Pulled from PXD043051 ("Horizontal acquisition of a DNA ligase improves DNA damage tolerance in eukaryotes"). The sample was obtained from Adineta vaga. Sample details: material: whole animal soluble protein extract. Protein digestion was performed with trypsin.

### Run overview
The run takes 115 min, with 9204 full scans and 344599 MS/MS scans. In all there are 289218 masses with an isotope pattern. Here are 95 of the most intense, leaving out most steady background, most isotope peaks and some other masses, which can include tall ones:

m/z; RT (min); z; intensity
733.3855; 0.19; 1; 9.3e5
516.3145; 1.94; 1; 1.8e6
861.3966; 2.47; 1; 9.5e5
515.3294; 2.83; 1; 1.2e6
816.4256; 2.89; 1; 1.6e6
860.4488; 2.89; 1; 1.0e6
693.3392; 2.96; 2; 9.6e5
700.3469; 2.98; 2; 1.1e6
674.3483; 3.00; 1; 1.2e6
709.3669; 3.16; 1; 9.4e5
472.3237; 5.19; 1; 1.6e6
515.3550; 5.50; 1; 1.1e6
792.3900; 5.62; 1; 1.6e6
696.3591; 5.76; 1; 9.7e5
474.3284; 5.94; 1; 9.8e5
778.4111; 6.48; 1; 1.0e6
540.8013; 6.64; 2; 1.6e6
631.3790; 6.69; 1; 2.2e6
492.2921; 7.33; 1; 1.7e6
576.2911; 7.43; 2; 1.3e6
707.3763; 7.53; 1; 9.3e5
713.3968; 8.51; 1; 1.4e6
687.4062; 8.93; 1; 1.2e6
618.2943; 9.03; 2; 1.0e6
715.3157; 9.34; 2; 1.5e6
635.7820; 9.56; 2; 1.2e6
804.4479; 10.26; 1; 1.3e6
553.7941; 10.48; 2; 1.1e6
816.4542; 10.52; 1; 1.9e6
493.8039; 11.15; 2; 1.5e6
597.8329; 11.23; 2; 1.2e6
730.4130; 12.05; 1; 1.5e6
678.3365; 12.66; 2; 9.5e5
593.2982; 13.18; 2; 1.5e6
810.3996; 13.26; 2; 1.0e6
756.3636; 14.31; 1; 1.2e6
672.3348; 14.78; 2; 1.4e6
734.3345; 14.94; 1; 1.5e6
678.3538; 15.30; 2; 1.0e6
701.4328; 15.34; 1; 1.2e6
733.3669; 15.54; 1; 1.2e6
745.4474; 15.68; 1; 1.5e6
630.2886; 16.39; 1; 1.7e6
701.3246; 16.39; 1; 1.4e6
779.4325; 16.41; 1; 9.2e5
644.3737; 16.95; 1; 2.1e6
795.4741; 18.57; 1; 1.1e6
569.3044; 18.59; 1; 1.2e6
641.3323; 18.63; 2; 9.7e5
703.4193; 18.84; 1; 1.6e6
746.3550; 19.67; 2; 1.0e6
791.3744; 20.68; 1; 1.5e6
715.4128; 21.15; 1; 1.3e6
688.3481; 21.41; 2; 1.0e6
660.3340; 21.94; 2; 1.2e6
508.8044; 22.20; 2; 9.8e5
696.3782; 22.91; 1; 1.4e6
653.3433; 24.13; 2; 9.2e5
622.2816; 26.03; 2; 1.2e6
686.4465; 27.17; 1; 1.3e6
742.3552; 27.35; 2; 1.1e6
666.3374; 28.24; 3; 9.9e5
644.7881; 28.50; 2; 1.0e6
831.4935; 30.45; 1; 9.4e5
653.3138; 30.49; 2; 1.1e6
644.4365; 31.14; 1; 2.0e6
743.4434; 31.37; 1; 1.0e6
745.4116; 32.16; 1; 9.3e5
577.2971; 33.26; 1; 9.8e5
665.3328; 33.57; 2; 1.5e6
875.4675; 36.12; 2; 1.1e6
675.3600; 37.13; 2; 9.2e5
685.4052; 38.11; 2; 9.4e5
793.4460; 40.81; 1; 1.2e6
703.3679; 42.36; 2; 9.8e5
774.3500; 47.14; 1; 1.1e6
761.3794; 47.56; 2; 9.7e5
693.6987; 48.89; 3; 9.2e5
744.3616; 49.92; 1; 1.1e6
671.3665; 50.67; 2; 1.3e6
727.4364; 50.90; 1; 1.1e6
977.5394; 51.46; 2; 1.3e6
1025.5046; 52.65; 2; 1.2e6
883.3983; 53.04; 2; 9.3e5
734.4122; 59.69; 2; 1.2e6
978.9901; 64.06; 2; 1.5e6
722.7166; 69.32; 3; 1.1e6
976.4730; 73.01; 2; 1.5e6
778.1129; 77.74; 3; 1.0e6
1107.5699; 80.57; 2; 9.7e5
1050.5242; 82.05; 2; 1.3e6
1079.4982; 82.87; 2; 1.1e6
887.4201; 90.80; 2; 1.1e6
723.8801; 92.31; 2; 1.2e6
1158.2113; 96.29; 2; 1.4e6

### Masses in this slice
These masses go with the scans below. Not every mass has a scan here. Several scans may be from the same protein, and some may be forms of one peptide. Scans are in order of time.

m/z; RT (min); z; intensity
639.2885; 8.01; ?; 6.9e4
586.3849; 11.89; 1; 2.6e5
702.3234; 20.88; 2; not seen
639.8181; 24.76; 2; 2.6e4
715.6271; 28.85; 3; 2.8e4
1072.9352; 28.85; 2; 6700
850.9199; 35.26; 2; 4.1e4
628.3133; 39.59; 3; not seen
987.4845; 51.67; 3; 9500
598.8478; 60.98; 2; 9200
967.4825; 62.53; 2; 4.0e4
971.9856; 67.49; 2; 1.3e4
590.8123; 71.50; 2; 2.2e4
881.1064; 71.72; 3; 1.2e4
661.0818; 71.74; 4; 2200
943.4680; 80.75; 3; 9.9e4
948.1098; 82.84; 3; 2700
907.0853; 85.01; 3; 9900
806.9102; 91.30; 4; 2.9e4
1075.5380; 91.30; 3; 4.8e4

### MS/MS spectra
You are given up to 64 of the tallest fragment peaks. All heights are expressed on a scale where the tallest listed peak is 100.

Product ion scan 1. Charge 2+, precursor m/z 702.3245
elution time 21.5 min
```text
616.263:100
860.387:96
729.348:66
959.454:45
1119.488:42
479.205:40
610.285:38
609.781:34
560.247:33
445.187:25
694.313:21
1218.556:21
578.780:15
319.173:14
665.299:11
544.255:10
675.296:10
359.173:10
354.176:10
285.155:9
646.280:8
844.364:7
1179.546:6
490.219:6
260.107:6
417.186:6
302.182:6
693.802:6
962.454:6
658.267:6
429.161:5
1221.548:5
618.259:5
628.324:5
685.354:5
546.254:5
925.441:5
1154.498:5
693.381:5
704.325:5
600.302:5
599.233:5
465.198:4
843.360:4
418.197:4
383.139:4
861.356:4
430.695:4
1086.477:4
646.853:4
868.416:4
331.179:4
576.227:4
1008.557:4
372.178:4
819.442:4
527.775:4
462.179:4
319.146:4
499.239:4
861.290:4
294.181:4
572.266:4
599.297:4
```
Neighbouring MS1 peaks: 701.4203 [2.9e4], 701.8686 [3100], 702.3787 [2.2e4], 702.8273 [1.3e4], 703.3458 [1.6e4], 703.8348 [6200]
Fragment matches:
VC(cam) internal: 260.107
b3: 285.155
y3: 319.173
VC(cam)V internal: 359.173
y7^2+: 430.695
b4: 445.187
y4-NH3: 462.179
y4: 479.205
VC(cam)VM internal: 490.219
b5: 544.255
y9^2+: 560.247
y5-NH3: 599.233
y10^2+: 609.781
y10^2+ 13C: 610.285
y5: 616.263
b6-NH3: 658.267
y11-NH3^2+: 665.299
b6: 675.296
p-NH3^2+: 693.802
y6: 729.348
y7-NH3: 843.360
y7: 860.387
b8: 925.441
y8: 959.454
y9: 1119.488
y10: 1218.556
Candidate: GQVC(cam)VMIHC(cam)GSR
Est. probability: 99%
Other possibilities: none close
Source protein: RNA-splicing ligase RtcB homolog (OKA104_LOCUS20079, A0A819M294, Adineta steineri)

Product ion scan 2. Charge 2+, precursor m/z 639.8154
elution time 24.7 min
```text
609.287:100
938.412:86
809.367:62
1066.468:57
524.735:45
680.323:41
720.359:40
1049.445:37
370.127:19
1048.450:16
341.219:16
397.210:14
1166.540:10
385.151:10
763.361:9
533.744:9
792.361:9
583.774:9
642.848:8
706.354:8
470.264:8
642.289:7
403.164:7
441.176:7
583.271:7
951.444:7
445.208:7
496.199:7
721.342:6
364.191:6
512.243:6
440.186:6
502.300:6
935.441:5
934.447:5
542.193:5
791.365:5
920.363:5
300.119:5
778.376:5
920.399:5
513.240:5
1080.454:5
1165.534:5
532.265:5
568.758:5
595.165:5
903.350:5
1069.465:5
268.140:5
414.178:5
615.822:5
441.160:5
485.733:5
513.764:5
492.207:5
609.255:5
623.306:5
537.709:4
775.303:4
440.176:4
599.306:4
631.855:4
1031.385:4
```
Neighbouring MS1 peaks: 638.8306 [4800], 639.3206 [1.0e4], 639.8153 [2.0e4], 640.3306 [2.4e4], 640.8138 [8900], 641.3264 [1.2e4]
Fragment matches:
PDS internal: 300.119
b3: 341.219
y3: 397.210
b4: 470.264
y4: 512.243
y9-H2O^2+: 524.735
y9^2+: 533.744
y10^2+: 583.271
y10^2+ 13C: 583.774
b5: 599.306
y5: 609.287
y6: 680.323
y7-H2O: 791.365
y7: 809.367
y8-H2O: 920.399
y8: 938.412
b9-H2O: 951.444
y9-H2O: 1048.450
y9-NH3: 1049.445
y9: 1066.468
y10: 1165.534
Candidate: LVQEEAPDSYK
Est. probability: 99%
Other possibilities: none close
Source protein: RNA-splicing ligase RtcB homolog (OKA104_LOCUS20079, A0A819M294, Adineta steineri)

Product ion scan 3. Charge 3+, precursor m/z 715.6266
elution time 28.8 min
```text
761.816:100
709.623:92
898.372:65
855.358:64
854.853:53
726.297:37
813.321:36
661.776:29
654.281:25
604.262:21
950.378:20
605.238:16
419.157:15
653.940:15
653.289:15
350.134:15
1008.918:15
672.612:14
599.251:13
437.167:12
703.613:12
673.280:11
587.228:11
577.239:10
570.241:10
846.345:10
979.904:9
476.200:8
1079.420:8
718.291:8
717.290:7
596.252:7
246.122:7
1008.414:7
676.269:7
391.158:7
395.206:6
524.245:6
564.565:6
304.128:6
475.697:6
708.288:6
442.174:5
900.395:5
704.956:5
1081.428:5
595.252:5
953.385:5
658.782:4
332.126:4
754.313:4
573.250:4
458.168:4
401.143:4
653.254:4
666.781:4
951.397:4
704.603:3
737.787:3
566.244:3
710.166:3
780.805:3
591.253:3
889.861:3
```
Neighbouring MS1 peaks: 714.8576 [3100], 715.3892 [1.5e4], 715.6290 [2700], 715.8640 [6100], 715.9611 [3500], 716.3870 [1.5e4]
Fragment matches:
b3-H2O: 332.126
b3: 350.134
y3: 395.206
b4-H2O: 419.157
b4: 437.167
y7^2+: 475.697
y4: 524.245
y9-H2O^2+: 595.252
y14^3+: 599.251
y9^2+: 604.262
b5-H2O: 605.238
y5: 653.289
y10^2+: 661.776
b11^2+: 666.781
y16^3+: 672.612
b6-H2O: 676.269
p-H2O^3+: 709.623
y11-H2O^2+: 717.290
y11^2+: 726.297
b12-H2O^2+: 737.787
y12^2+: 761.816
y6: 813.321
y13-NH3^2+: 846.345
y13^2+: 854.853
y13^2+ 13C: 855.358
y14-NH3^2+: 889.861
y14^2+: 898.372
y7: 950.378
y15^2+: 979.904
y16^2+: 1008.414
y16^2+ 13C: 1008.918
y8: 1079.420
Candidate: EGYSWAEDKEHC(cam)EEYGR
Est. probability: 99%
Other possibilities: none close
Source protein: RNA-splicing ligase RtcB homolog (OKA104_LOCUS20079, A0A819M294, Adineta steineri)

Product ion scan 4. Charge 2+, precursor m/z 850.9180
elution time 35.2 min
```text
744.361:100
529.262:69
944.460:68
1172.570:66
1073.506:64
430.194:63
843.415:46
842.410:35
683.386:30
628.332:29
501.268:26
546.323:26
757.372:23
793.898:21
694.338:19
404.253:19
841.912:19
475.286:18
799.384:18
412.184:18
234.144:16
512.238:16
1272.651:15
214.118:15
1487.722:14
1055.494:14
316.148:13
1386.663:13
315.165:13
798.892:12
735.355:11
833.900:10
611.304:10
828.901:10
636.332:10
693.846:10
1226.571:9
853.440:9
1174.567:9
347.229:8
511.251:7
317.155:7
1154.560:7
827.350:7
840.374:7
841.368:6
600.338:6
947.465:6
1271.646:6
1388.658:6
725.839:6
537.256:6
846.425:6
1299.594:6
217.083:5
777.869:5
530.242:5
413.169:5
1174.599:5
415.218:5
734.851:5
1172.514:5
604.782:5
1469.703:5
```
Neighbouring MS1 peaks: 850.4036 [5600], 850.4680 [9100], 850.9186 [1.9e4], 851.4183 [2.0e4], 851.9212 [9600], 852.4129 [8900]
Fragment matches:
b2: 214.118
TD internal: 217.083
y2: 234.144
b3: 315.165
y3: 347.229
y4: 404.253
b4-H2O: 412.184
b4-NH3: 413.169
VTDV internal: 415.218
b4: 430.194
y5: 475.286
a5: 501.268
b5-H2O: 511.251
b5-NH3: 512.238
b5: 529.262
y10^2+: 537.256
y6: 546.323
a6: 600.338
b11-H2O^2+: 604.782
b6-NH3: 611.304
b6: 628.332
y12^2+: 636.332
y7: 683.386
y13^2+: 693.846
b14-NH3^2+: 725.839
y14-H2O^2+: 735.355
y14^2+: 744.361
b7: 757.372
b15^2+: 777.869
y15^2+: 793.898
p-H2O^2+: 841.912
p-NH3^2+: 842.410
y8: 843.415
y9: 944.460
y10-H2O: 1055.494
y10: 1073.506
y11-H2O: 1154.560
y11: 1172.570
b11: 1226.571
y12: 1271.646
y13: 1386.663
y14-H2O: 1469.703
y14: 1487.722
Candidate: NVTDVVETC(cam)HAAGISK
Est. probability: 99%
Other possibilities: none close
Source protein: RNA-splicing ligase RtcB homolog (OKA104_LOCUS20079, A0A819M294, Adineta steineri)

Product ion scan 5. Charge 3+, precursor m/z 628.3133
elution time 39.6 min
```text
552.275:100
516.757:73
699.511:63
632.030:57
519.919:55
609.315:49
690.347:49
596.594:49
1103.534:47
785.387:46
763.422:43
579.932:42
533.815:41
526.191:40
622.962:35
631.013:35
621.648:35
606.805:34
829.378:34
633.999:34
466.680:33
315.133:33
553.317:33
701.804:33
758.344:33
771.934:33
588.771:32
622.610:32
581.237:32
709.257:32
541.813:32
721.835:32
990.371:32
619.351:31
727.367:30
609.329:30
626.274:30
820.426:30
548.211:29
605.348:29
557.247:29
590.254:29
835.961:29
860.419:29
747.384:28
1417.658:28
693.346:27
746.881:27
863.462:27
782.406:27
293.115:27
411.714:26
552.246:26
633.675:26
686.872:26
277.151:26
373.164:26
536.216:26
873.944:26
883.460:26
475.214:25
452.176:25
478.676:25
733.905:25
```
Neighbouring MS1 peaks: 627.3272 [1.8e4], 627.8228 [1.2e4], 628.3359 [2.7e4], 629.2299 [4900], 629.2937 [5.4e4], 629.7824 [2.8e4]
Fragment matches: none
Candidate: none found

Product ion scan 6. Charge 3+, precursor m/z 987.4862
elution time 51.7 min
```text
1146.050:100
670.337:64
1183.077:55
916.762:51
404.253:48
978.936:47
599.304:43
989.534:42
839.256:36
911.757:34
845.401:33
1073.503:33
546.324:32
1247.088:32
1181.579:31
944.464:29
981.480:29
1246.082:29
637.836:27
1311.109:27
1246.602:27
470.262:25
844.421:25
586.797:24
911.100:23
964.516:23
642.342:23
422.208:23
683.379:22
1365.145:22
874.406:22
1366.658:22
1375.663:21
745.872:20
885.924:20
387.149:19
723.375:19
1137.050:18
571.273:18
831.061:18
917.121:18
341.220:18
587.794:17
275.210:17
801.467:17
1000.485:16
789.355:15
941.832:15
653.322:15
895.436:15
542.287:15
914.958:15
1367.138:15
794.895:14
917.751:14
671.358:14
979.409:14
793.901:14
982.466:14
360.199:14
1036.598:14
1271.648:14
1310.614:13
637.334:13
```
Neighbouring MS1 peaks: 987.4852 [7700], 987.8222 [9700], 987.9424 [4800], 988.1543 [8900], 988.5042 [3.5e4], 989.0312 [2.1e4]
Compared with scan 4, this peptide measures about 1259.62 Da heavier. The peaks in common include that scan's y4, y6, y7, y9, y10, y12 and y15^2+.
Fragment matches:
b3: 341.220
QEE internal: 387.149
y4: 404.253
y8^2+: 422.208
b4: 470.262
y6: 546.324
y11^2+: 586.797
b5: 599.304
a6: 642.342
b6-NH3: 653.322
b6: 670.337
y7: 683.379
y15^2+: 793.901
b15^2+: 845.401
b16-H2O^2+: 885.924
y17^2+: 914.958
y25^3+: 916.762
y9: 944.464
p-H2O^3+: 981.480
b18-NH3^2+: 1000.485
y10: 1073.503
y21-H2O^2+: 1137.050
y21^2+: 1146.050
y22^2+: 1181.579
y23^2+: 1246.082
y12: 1271.648
y24^2+: 1310.614
y24^2+ 13C: 1311.109
Candidate: LVQEEAPDSYKNVTDVVETC(cam)HAAGISK
Est. probability: 99%
Other possibilities: none close
Source protein: RNA-splicing ligase RtcB homolog (OKA104_LOCUS20079, A0A819M294, Adineta steineri)

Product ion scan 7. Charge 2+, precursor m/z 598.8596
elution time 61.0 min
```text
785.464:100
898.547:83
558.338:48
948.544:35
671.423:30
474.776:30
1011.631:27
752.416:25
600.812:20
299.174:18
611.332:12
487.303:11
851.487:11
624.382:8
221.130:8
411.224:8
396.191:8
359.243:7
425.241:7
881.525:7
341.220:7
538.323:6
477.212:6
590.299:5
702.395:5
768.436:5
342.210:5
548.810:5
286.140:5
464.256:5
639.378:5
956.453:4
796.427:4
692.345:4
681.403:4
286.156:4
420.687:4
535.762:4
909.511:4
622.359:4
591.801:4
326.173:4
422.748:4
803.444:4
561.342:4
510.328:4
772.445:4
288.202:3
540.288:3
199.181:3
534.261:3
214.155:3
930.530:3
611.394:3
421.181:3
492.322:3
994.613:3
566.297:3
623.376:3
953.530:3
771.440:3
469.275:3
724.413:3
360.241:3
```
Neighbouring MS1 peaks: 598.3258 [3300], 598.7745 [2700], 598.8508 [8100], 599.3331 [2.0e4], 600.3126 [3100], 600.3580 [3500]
Fragment matches:
y2: 288.202
b3: 299.174
ILN internal: 341.220
y3-NH3: 342.210
y3: 359.243
QILN internal: 469.275
y4: 487.303
y5: 558.338
b6-NH3: 622.359
b6: 639.378
y6: 671.423
y7-NH3: 768.436
y7: 785.464
y8-NH3: 881.525
y8: 898.547
b9: 909.511
y9-NH3: 994.613
y9: 1011.631
Candidate: GQILNLAQALR
Est. probability: 99%
Other possibilities: none close
Source protein: Phosphatidylinositol 4-kinase type 2 (EDS130_LOCUS4883, A0A813SLU0, Adineta ricciae)

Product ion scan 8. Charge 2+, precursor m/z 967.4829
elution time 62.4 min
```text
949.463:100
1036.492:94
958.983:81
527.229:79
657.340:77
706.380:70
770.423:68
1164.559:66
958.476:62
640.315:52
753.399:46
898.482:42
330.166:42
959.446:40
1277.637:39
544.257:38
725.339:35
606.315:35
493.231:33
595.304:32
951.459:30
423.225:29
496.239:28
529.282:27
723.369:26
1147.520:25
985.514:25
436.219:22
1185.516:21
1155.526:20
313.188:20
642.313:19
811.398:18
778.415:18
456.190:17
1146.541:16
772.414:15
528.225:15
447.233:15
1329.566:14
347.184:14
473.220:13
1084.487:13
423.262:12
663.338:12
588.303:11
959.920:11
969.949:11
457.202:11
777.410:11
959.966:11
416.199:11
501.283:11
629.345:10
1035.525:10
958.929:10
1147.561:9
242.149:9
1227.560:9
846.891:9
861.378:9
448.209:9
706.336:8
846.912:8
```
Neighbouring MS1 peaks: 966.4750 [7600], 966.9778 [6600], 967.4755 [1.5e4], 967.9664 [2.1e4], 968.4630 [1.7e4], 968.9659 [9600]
Fragment matches:
b2: 242.149
b3: 313.188
LAC(cam)A internal: 416.199
y3: 423.262
b4-NH3: 456.190
b4: 473.220
b5-NH3: 527.229
b5: 544.257
a6: 629.345
b6-NH3: 640.315
b6: 657.340
y6-NH3: 706.336
y6: 723.369
b7-NH3: 753.399
b7: 770.423
y14^2+: 811.398
y15^2+: 846.912
b8: 898.482
y8: 949.463
p-H2O^2+: 958.476
p-NH3^2+: 958.983
b9: 985.514
y9: 1036.492
y10-H2O: 1146.541
y10-NH3: 1147.520
y10: 1164.559
y11: 1277.637
Candidate: QLAC(cam)ALIQSPEGQDYLK
Est. probability: 99%
Other possibilities: none close
Source protein: RNA-splicing ligase RtcB homolog (OKA104_LOCUS20079, A0A819M294, Adineta steineri)

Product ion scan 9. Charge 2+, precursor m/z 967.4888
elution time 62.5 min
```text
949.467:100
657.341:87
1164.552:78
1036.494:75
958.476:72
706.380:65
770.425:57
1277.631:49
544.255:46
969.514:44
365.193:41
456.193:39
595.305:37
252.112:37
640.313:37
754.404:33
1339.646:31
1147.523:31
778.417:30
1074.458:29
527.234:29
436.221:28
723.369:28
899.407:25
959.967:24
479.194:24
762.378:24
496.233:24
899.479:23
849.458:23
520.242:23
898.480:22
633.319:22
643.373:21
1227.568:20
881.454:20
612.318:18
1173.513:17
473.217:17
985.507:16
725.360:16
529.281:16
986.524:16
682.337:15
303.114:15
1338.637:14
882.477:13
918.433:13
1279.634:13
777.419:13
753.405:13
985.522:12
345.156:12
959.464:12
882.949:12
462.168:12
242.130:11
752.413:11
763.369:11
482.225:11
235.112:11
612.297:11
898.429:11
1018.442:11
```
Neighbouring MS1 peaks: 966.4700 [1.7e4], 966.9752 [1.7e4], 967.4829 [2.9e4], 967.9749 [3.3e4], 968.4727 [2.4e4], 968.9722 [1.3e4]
The same precursor as scan 8 and at about the same time. The peaks in common include scan 8's b7, b8, b9, y6, y8, y9, y10 and y11.
Fragment matches:
AC(cam)A internal: 303.114
LAC(cam) internal: 345.156
b4-NH3: 456.193
b4: 473.217
QDYL internal: 520.242
b5-NH3: 527.234
b5: 544.255
b6-NH3: 640.313
b6: 657.341
y6: 723.369
b7-H2O: 752.413
b7-NH3: 753.405
b7: 770.425
b8-NH3: 881.454
b8: 898.480
b8 13C: 899.479
y8: 949.467
p-H2O^2+: 958.476
b9: 985.507
y9: 1036.494
y10-NH3: 1147.523
y10: 1164.552
y11: 1277.631
Candidate: QLAC(cam)ALIQSPEGQDYLK
Est. probability: 90%
Other possibilities: none close
Source protein: RNA-splicing ligase RtcB homolog (OKA104_LOCUS20079, A0A819M294, Adineta steineri)

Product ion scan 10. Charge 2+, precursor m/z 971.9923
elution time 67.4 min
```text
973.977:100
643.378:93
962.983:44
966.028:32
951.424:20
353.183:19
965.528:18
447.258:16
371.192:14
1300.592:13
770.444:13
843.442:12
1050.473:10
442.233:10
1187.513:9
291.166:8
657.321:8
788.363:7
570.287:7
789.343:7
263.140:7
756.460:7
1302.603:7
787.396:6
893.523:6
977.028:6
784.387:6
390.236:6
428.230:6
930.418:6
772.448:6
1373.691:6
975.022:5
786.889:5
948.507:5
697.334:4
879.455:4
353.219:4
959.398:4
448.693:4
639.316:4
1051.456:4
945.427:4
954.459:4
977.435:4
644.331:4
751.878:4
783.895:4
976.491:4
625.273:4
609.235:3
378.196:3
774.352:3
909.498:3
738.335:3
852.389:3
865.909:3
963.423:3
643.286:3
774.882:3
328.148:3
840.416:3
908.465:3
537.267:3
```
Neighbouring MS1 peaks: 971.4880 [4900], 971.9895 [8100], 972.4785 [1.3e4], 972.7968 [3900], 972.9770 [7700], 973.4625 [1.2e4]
Fragment matches: none
Candidate: unidentified

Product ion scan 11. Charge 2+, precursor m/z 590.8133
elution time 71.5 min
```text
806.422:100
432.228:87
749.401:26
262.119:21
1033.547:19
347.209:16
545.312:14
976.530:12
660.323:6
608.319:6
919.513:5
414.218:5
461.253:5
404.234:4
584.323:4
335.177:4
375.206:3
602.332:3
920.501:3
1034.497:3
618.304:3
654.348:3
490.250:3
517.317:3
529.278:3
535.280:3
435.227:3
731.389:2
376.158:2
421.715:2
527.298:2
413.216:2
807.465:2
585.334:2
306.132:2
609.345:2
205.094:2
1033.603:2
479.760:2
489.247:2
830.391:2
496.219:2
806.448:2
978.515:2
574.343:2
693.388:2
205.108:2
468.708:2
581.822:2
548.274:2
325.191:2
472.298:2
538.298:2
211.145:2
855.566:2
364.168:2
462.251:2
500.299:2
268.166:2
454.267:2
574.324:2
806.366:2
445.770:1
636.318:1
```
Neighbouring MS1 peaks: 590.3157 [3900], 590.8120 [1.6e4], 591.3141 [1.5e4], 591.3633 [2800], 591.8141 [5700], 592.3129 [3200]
Fragment matches:
b2: 205.094
LP internal: 211.145
b3: 262.119
LPG internal: 268.166
y3: 335.177
a4: 347.209
b4: 375.206
b5-H2O: 414.218
b5: 432.228
a6: 461.253
b6: 489.247
y5: 545.312
a7: 608.319
b7-H2O: 618.304
b7: 636.318
b8-H2O: 731.389
b8: 749.401
y8: 806.422
y9: 919.513
y10: 976.530
y11: 1033.547
b11: 1034.497
Candidate: FGGIGGFLPGMK
Est. probability: 99%
Other possibilities: none close
Source protein: RNA-splicing ligase RtcB homolog (OKA104_LOCUS20079, A0A819M294, Adineta steineri)

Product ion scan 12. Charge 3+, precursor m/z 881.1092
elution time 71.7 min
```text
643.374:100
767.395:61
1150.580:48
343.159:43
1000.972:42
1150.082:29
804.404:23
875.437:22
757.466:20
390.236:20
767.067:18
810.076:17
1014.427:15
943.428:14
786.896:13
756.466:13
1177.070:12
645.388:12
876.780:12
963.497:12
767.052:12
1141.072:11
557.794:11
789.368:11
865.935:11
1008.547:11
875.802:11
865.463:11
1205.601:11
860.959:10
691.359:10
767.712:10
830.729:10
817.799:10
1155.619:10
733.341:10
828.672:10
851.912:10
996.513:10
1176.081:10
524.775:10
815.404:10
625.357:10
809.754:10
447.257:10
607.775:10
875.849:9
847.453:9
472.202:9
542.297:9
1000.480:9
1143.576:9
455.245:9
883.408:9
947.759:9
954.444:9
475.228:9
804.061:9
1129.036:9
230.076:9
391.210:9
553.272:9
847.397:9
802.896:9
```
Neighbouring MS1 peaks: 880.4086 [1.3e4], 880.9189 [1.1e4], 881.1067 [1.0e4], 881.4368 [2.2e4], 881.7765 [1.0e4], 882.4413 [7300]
Fragment matches:
b3: 343.159
y4: 390.236
y5: 447.257
y7-H2O: 625.357
y7: 643.374
y8: 756.466
y21^3+: 767.052
y15^2+: 786.896
p-NH3^3+: 875.437
b16^2+: 943.428
y10: 1008.547
y21-H2O^2+: 1141.072
y21^2+: 1150.082
y21^2+ 13C: 1150.580
y11: 1155.619
b21^2+: 1176.081
y22-NH3^2+: 1205.601
Candidate: DVQPMKEQLAQSMFDHIPVGVGSK
Est. probability: 80%
Other possibilities: DVQPMKEQLAQAM(ox)FDHIPVGVGSK 10%

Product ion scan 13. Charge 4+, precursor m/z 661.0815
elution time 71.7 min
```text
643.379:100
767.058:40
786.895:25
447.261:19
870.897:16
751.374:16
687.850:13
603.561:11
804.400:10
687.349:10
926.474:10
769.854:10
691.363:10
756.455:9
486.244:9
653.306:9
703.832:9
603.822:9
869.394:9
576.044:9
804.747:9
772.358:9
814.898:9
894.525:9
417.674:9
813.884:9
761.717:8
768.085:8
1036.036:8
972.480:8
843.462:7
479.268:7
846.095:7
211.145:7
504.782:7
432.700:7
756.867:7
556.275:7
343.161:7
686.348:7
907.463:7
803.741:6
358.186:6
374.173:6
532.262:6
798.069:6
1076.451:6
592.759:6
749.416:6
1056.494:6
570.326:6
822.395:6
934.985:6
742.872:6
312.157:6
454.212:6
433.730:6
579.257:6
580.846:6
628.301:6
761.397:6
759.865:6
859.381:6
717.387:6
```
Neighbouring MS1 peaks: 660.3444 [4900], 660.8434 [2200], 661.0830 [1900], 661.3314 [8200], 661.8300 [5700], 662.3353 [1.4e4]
Fragment matches:
b3: 343.161
y5: 447.261
y10^2+: 504.782
y7: 643.379
y13^2+: 687.349
y13^2+ 13C: 687.850
y14-NH3^2+: 742.872
y14^2+: 751.374
y8: 756.455
y21^3+: 767.058
y15^2+: 786.895
y17^2+: 907.463
y19^2+: 1036.036
Candidate: DVQPMKEQLAQSMFDHIPVGVGSK
Est. probability: 85%
Other possibilities: DVQPMKEQLAQAM(ox)FDHIPVGVGSK 5%

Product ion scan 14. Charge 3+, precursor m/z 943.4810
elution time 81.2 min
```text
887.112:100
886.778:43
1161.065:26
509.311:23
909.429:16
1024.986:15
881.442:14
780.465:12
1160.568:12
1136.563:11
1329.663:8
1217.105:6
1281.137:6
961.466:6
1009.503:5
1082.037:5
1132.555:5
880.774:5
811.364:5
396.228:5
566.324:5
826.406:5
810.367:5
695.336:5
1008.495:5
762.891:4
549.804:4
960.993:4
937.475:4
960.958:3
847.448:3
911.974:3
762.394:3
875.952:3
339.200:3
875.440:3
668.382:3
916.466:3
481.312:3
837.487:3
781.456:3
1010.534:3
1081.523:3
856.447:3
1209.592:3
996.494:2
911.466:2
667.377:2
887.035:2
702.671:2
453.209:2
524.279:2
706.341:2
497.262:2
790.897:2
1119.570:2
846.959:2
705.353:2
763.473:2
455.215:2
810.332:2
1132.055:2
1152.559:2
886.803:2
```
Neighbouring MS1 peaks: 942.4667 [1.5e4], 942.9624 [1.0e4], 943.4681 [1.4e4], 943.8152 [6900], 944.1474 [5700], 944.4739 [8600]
Fragment matches:
LPQ internal: 339.200
b4: 396.228
y3: 453.209
y7^2+: 455.215
a5: 481.312
b5: 509.311
b6: 566.324
b7: 667.377
y5: 695.336
b8: 780.465
y6: 810.367
y6 13C: 811.364
b9: 837.487
y14^2+: 875.440
y24^3+: 886.778
y24^3+ 13C: 887.112
y7: 909.429
p-H2O^3+: 937.475
y16^2+: 960.958
y16^2+ 13C: 961.466
y17^2+: 996.494
y8: 1008.495
y8 13C: 1009.503
y18^2+: 1024.986
y19^2+: 1081.523
b22^2+: 1132.055
b22^2+ 13C: 1132.555
y9: 1136.563
y21^2+: 1160.568
y21^2+ 13C: 1161.065
y22^2+: 1217.105
y23^2+: 1281.137
y24^2+: 1329.663
Candidate: GLPQLGTLGAGNHYAEIQVVDEIYDR
Est. probability: 99%
Other possibilities: none close
Source protein: RNA-splicing ligase RtcB homolog (OKA104_LOCUS20079, A0A819M294, Adineta steineri)

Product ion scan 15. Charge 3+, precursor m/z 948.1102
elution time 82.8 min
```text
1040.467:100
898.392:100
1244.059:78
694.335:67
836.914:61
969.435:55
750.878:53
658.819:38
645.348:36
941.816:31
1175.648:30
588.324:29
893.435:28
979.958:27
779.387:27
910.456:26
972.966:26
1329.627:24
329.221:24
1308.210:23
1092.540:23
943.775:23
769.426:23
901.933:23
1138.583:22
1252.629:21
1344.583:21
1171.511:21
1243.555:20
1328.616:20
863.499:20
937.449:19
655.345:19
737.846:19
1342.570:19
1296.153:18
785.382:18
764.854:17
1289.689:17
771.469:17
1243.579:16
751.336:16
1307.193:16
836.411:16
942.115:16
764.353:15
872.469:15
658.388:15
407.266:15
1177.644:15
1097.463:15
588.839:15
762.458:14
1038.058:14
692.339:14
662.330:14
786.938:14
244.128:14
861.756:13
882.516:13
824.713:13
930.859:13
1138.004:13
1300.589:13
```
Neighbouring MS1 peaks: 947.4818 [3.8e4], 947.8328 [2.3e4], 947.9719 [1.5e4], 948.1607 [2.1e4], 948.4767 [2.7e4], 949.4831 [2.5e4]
Fragment matches:
b3: 244.128
b13^2+: 658.819
b14^2+: 694.335
b15^2+: 750.878
y6: 751.336
b16^2+: 779.387
b17^2+: 836.411
y7: 898.392
b18^2+: 901.933
b19^2+: 937.449
p-H2O^3+: 942.115
y8: 969.435
b20^2+: 972.966
y9: 1040.467
y10: 1171.511
y23^2+: 1243.555
y25^2+: 1328.616
y12: 1342.570
Candidate: SVGLPDVHSGYGFAIGNMAAFDYNDPK
Est. probability: 90%
Other possibilities: none close
Source protein: RNA-splicing ligase RtcB homolog (OKA104_LOCUS20079, A0A819M294, Adineta steineri)

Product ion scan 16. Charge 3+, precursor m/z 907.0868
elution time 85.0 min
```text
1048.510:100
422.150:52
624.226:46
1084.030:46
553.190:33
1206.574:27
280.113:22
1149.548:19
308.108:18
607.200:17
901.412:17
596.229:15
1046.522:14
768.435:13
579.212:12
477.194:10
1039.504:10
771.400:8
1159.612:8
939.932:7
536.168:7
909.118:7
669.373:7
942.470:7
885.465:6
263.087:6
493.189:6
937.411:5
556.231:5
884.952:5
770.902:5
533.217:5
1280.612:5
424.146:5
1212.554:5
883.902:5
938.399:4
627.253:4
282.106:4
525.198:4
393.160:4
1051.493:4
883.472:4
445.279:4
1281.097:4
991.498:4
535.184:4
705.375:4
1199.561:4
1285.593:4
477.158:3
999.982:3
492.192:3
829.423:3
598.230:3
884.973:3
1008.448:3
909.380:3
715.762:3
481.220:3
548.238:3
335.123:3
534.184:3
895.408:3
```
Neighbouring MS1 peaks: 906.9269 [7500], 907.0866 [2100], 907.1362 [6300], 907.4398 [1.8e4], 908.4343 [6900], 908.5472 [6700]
Fragment matches: none
Candidate: unidentified

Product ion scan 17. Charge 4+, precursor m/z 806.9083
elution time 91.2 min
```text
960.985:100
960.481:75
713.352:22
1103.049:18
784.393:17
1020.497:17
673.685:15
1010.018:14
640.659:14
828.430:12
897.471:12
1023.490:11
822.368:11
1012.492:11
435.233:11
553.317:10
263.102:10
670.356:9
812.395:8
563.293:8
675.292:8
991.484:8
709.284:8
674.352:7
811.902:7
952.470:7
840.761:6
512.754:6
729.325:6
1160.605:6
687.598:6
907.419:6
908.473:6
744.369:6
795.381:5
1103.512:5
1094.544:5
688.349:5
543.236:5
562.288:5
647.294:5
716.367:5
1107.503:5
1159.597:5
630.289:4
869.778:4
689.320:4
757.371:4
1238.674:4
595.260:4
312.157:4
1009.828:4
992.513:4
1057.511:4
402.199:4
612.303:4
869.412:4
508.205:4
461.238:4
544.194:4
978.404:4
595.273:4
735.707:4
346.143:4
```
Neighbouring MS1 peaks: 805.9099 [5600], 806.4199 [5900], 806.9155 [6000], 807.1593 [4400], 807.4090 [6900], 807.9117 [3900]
Fragment matches:
FD internal: 263.102
SSNL internal: 402.199
b4: 461.238
y4: 553.317
b5: 562.288
y9^2+: 563.293
y17^3+: 673.685
y5: 713.352
y18^3+: 735.707
y26^4+: 757.371
y6: 784.393
y13^2+: 811.902
y7: 897.471
b9: 907.419
y25^3+: 960.481
y17^2+: 1010.018
y8: 1012.492
b10: 1020.497
y18-NH3^2+: 1094.544
y18^2+: 1103.049
y19^2+: 1159.597
y10: 1238.674
Candidate: VVFDTGSSNLWIPSVHC(cam)SLLDIAC(cam)QLHR
Est. probability: 99%
Other possibilities: none close
Source protein: Cathepsin D (KXQ929_LOCUS48156, A0A820L1E2, Adineta steineri)

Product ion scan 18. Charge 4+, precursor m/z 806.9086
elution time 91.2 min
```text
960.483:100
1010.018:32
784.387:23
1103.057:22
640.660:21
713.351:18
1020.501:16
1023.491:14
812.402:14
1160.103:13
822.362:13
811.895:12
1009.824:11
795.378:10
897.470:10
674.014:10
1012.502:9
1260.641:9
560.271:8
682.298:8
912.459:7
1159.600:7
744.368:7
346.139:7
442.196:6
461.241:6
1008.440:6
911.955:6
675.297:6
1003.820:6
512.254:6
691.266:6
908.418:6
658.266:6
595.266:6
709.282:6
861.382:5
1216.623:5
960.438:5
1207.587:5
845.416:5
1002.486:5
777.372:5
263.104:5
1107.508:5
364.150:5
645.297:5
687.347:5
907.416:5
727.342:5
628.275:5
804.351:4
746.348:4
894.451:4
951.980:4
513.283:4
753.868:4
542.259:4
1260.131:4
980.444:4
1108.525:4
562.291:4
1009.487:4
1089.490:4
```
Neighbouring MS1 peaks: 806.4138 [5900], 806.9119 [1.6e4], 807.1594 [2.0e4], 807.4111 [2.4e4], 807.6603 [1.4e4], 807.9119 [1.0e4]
The same precursor as scan 17 and at about the same time. Recurring here: that scan's y6, y7, y8, y13^2+, y17^2+, y18^2+, y19^2+ and y25^3+.
Fragment matches:
FD internal: 263.104
FDT-H2O internal: 346.139
FDT internal: 364.150
b4: 461.241
b5: 562.291
y5: 713.351
y6: 784.387
y13^2+: 811.895
y13^2+ 13C: 812.402
y7: 897.470
b9: 907.416
y25^3+: 960.483
b10-H2O: 1002.486
y26^3+: 1009.487
y26^3+ 13C: 1009.824
y17^2+: 1010.018
y8: 1012.502
b10: 1020.501
y18^2+: 1103.057
y19^2+: 1159.600
y19^2+ 13C: 1160.103
y20^2+: 1216.623
y21^2+: 1260.131
y21^2+ 13C: 1260.641
Candidate: VVFDTGSSNLWIPSVHC(cam)SLLDIAC(cam)QLHR
Est. probability: 99%
Other possibilities: none close
Source protein: Cathepsin D (KXQ929_LOCUS48156, A0A820L1E2, Adineta steineri)

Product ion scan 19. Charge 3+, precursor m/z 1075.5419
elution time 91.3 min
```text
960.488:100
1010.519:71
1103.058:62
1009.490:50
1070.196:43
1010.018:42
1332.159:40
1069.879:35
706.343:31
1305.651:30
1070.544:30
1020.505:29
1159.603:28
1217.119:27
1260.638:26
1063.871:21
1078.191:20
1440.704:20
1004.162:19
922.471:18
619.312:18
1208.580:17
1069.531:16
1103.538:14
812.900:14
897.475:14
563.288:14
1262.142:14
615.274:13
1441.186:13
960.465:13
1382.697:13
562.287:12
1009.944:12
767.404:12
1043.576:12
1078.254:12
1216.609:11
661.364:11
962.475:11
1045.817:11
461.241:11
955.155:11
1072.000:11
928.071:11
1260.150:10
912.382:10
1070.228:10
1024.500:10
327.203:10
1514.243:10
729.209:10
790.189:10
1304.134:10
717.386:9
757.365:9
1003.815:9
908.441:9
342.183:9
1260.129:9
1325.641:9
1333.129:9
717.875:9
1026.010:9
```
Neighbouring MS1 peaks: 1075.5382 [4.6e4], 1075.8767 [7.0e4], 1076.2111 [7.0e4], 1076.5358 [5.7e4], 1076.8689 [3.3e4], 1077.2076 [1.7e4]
Same neutral mass as scan 17, at another charge and at about the same time. Recurring here: scan 17's b5, b10, y7, y9^2+, y17^2+, y18^2+, y19^2+ and y25^3+.
Fragment matches:
b4: 461.241
b5: 562.287
y9^2+: 563.288
b6: 619.312
b7: 706.343
y7: 897.475
y25^3+: 960.465
y26^3+: 1009.490
y17^2+: 1010.018
y17^2+ 13C: 1010.519
b10: 1020.505
p-H2O^3+: 1069.531
p-NH3^3+: 1069.879
y18^2+: 1103.058
y19^2+: 1159.603
y20^2+: 1216.609
y20^2+ 13C: 1217.119
y21^2+: 1260.129
y21^2+ 13C: 1260.638
y23^2+: 1332.159
y24^2+: 1382.697
Candidate: VVFDTGSSNLWIPSVHC(cam)SLLDIAC(cam)QLHR
Est. probability: 90%
Other possibilities: none close
Source protein: Cathepsin D (KXQ929_LOCUS48156, A0A820L1E2, Adineta steineri)

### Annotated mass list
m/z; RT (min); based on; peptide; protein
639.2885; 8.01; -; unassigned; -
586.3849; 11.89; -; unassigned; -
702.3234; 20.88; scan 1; GQVC(cam)VMIHC(cam)GSR; RNA-splicing ligase RtcB homolog (A0A819M294)
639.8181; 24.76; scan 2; LVQEEAPDSYK; RNA-splicing ligase RtcB homolog (A0A819M294)
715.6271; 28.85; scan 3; EGYSWAEDKEHC(cam)EEYGR; RNA-splicing ligase RtcB homolog (A0A819M294)
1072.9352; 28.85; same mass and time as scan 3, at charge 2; EGYSWAEDKEHC(cam)EEYGR; RNA-splicing ligase RtcB homolog (A0A819M294)
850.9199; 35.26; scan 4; NVTDVVETC(cam)HAAGISK; RNA-splicing ligase RtcB homolog (A0A819M294)
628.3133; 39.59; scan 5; unassigned; -
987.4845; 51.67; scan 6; LVQEEAPDSYKNVTDVVETC(cam)HAAGISK; RNA-splicing ligase RtcB homolog (A0A819M294)
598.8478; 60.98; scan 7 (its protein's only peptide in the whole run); GQILNLAQALR; Phosphatidylinositol 4-kinase type 2 (A0A813SLU0) (rests on one peptide)
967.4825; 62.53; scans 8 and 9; QLAC(cam)ALIQSPEGQDYLK; RNA-splicing ligase RtcB homolog (A0A819M294)
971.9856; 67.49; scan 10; unassigned; -
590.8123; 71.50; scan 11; FGGIGGFLPGMK; RNA-splicing ligase RtcB homolog (A0A819M294)
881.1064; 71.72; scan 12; DVQPMKEQLAQSMFDHIPVGVGSK (uncertain); -
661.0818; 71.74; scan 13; DVQPMKEQLAQSMFDHIPVGVGSK (modification uncertain); -
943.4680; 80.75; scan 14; GLPQLGTLGAGNHYAEIQVVDEIYDR; RNA-splicing ligase RtcB homolog (A0A819M294)
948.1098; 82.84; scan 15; SVGLPDVHSGYGFAIGNMAAFDYNDPK; RNA-splicing ligase RtcB homolog (A0A819M294)
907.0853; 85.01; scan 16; unassigned; -
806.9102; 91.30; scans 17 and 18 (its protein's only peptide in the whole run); VVFDTGSSNLWIPSVHC(cam)SLLDIAC(cam)QLHR; Cathepsin D (A0A820L1E2) (rests on one peptide)
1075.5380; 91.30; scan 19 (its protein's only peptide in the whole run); VVFDTGSSNLWIPSVHC(cam)SLLDIAC(cam)QLHR; Cathepsin D (A0A820L1E2) (rests on one peptide)

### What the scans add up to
- Scans 1, 2, 3, 4, 6, 8, 9, 11, 14 and 15: 9 peptides of RNA-splicing ligase RtcB homolog (OKA104_LOCUS20079, A0A819M294, Adineta steineri). These scans cover residues 56-67, 82-108, 182-198, 215-240, 252-263, 292-308 and 467-493 of its 506 residues.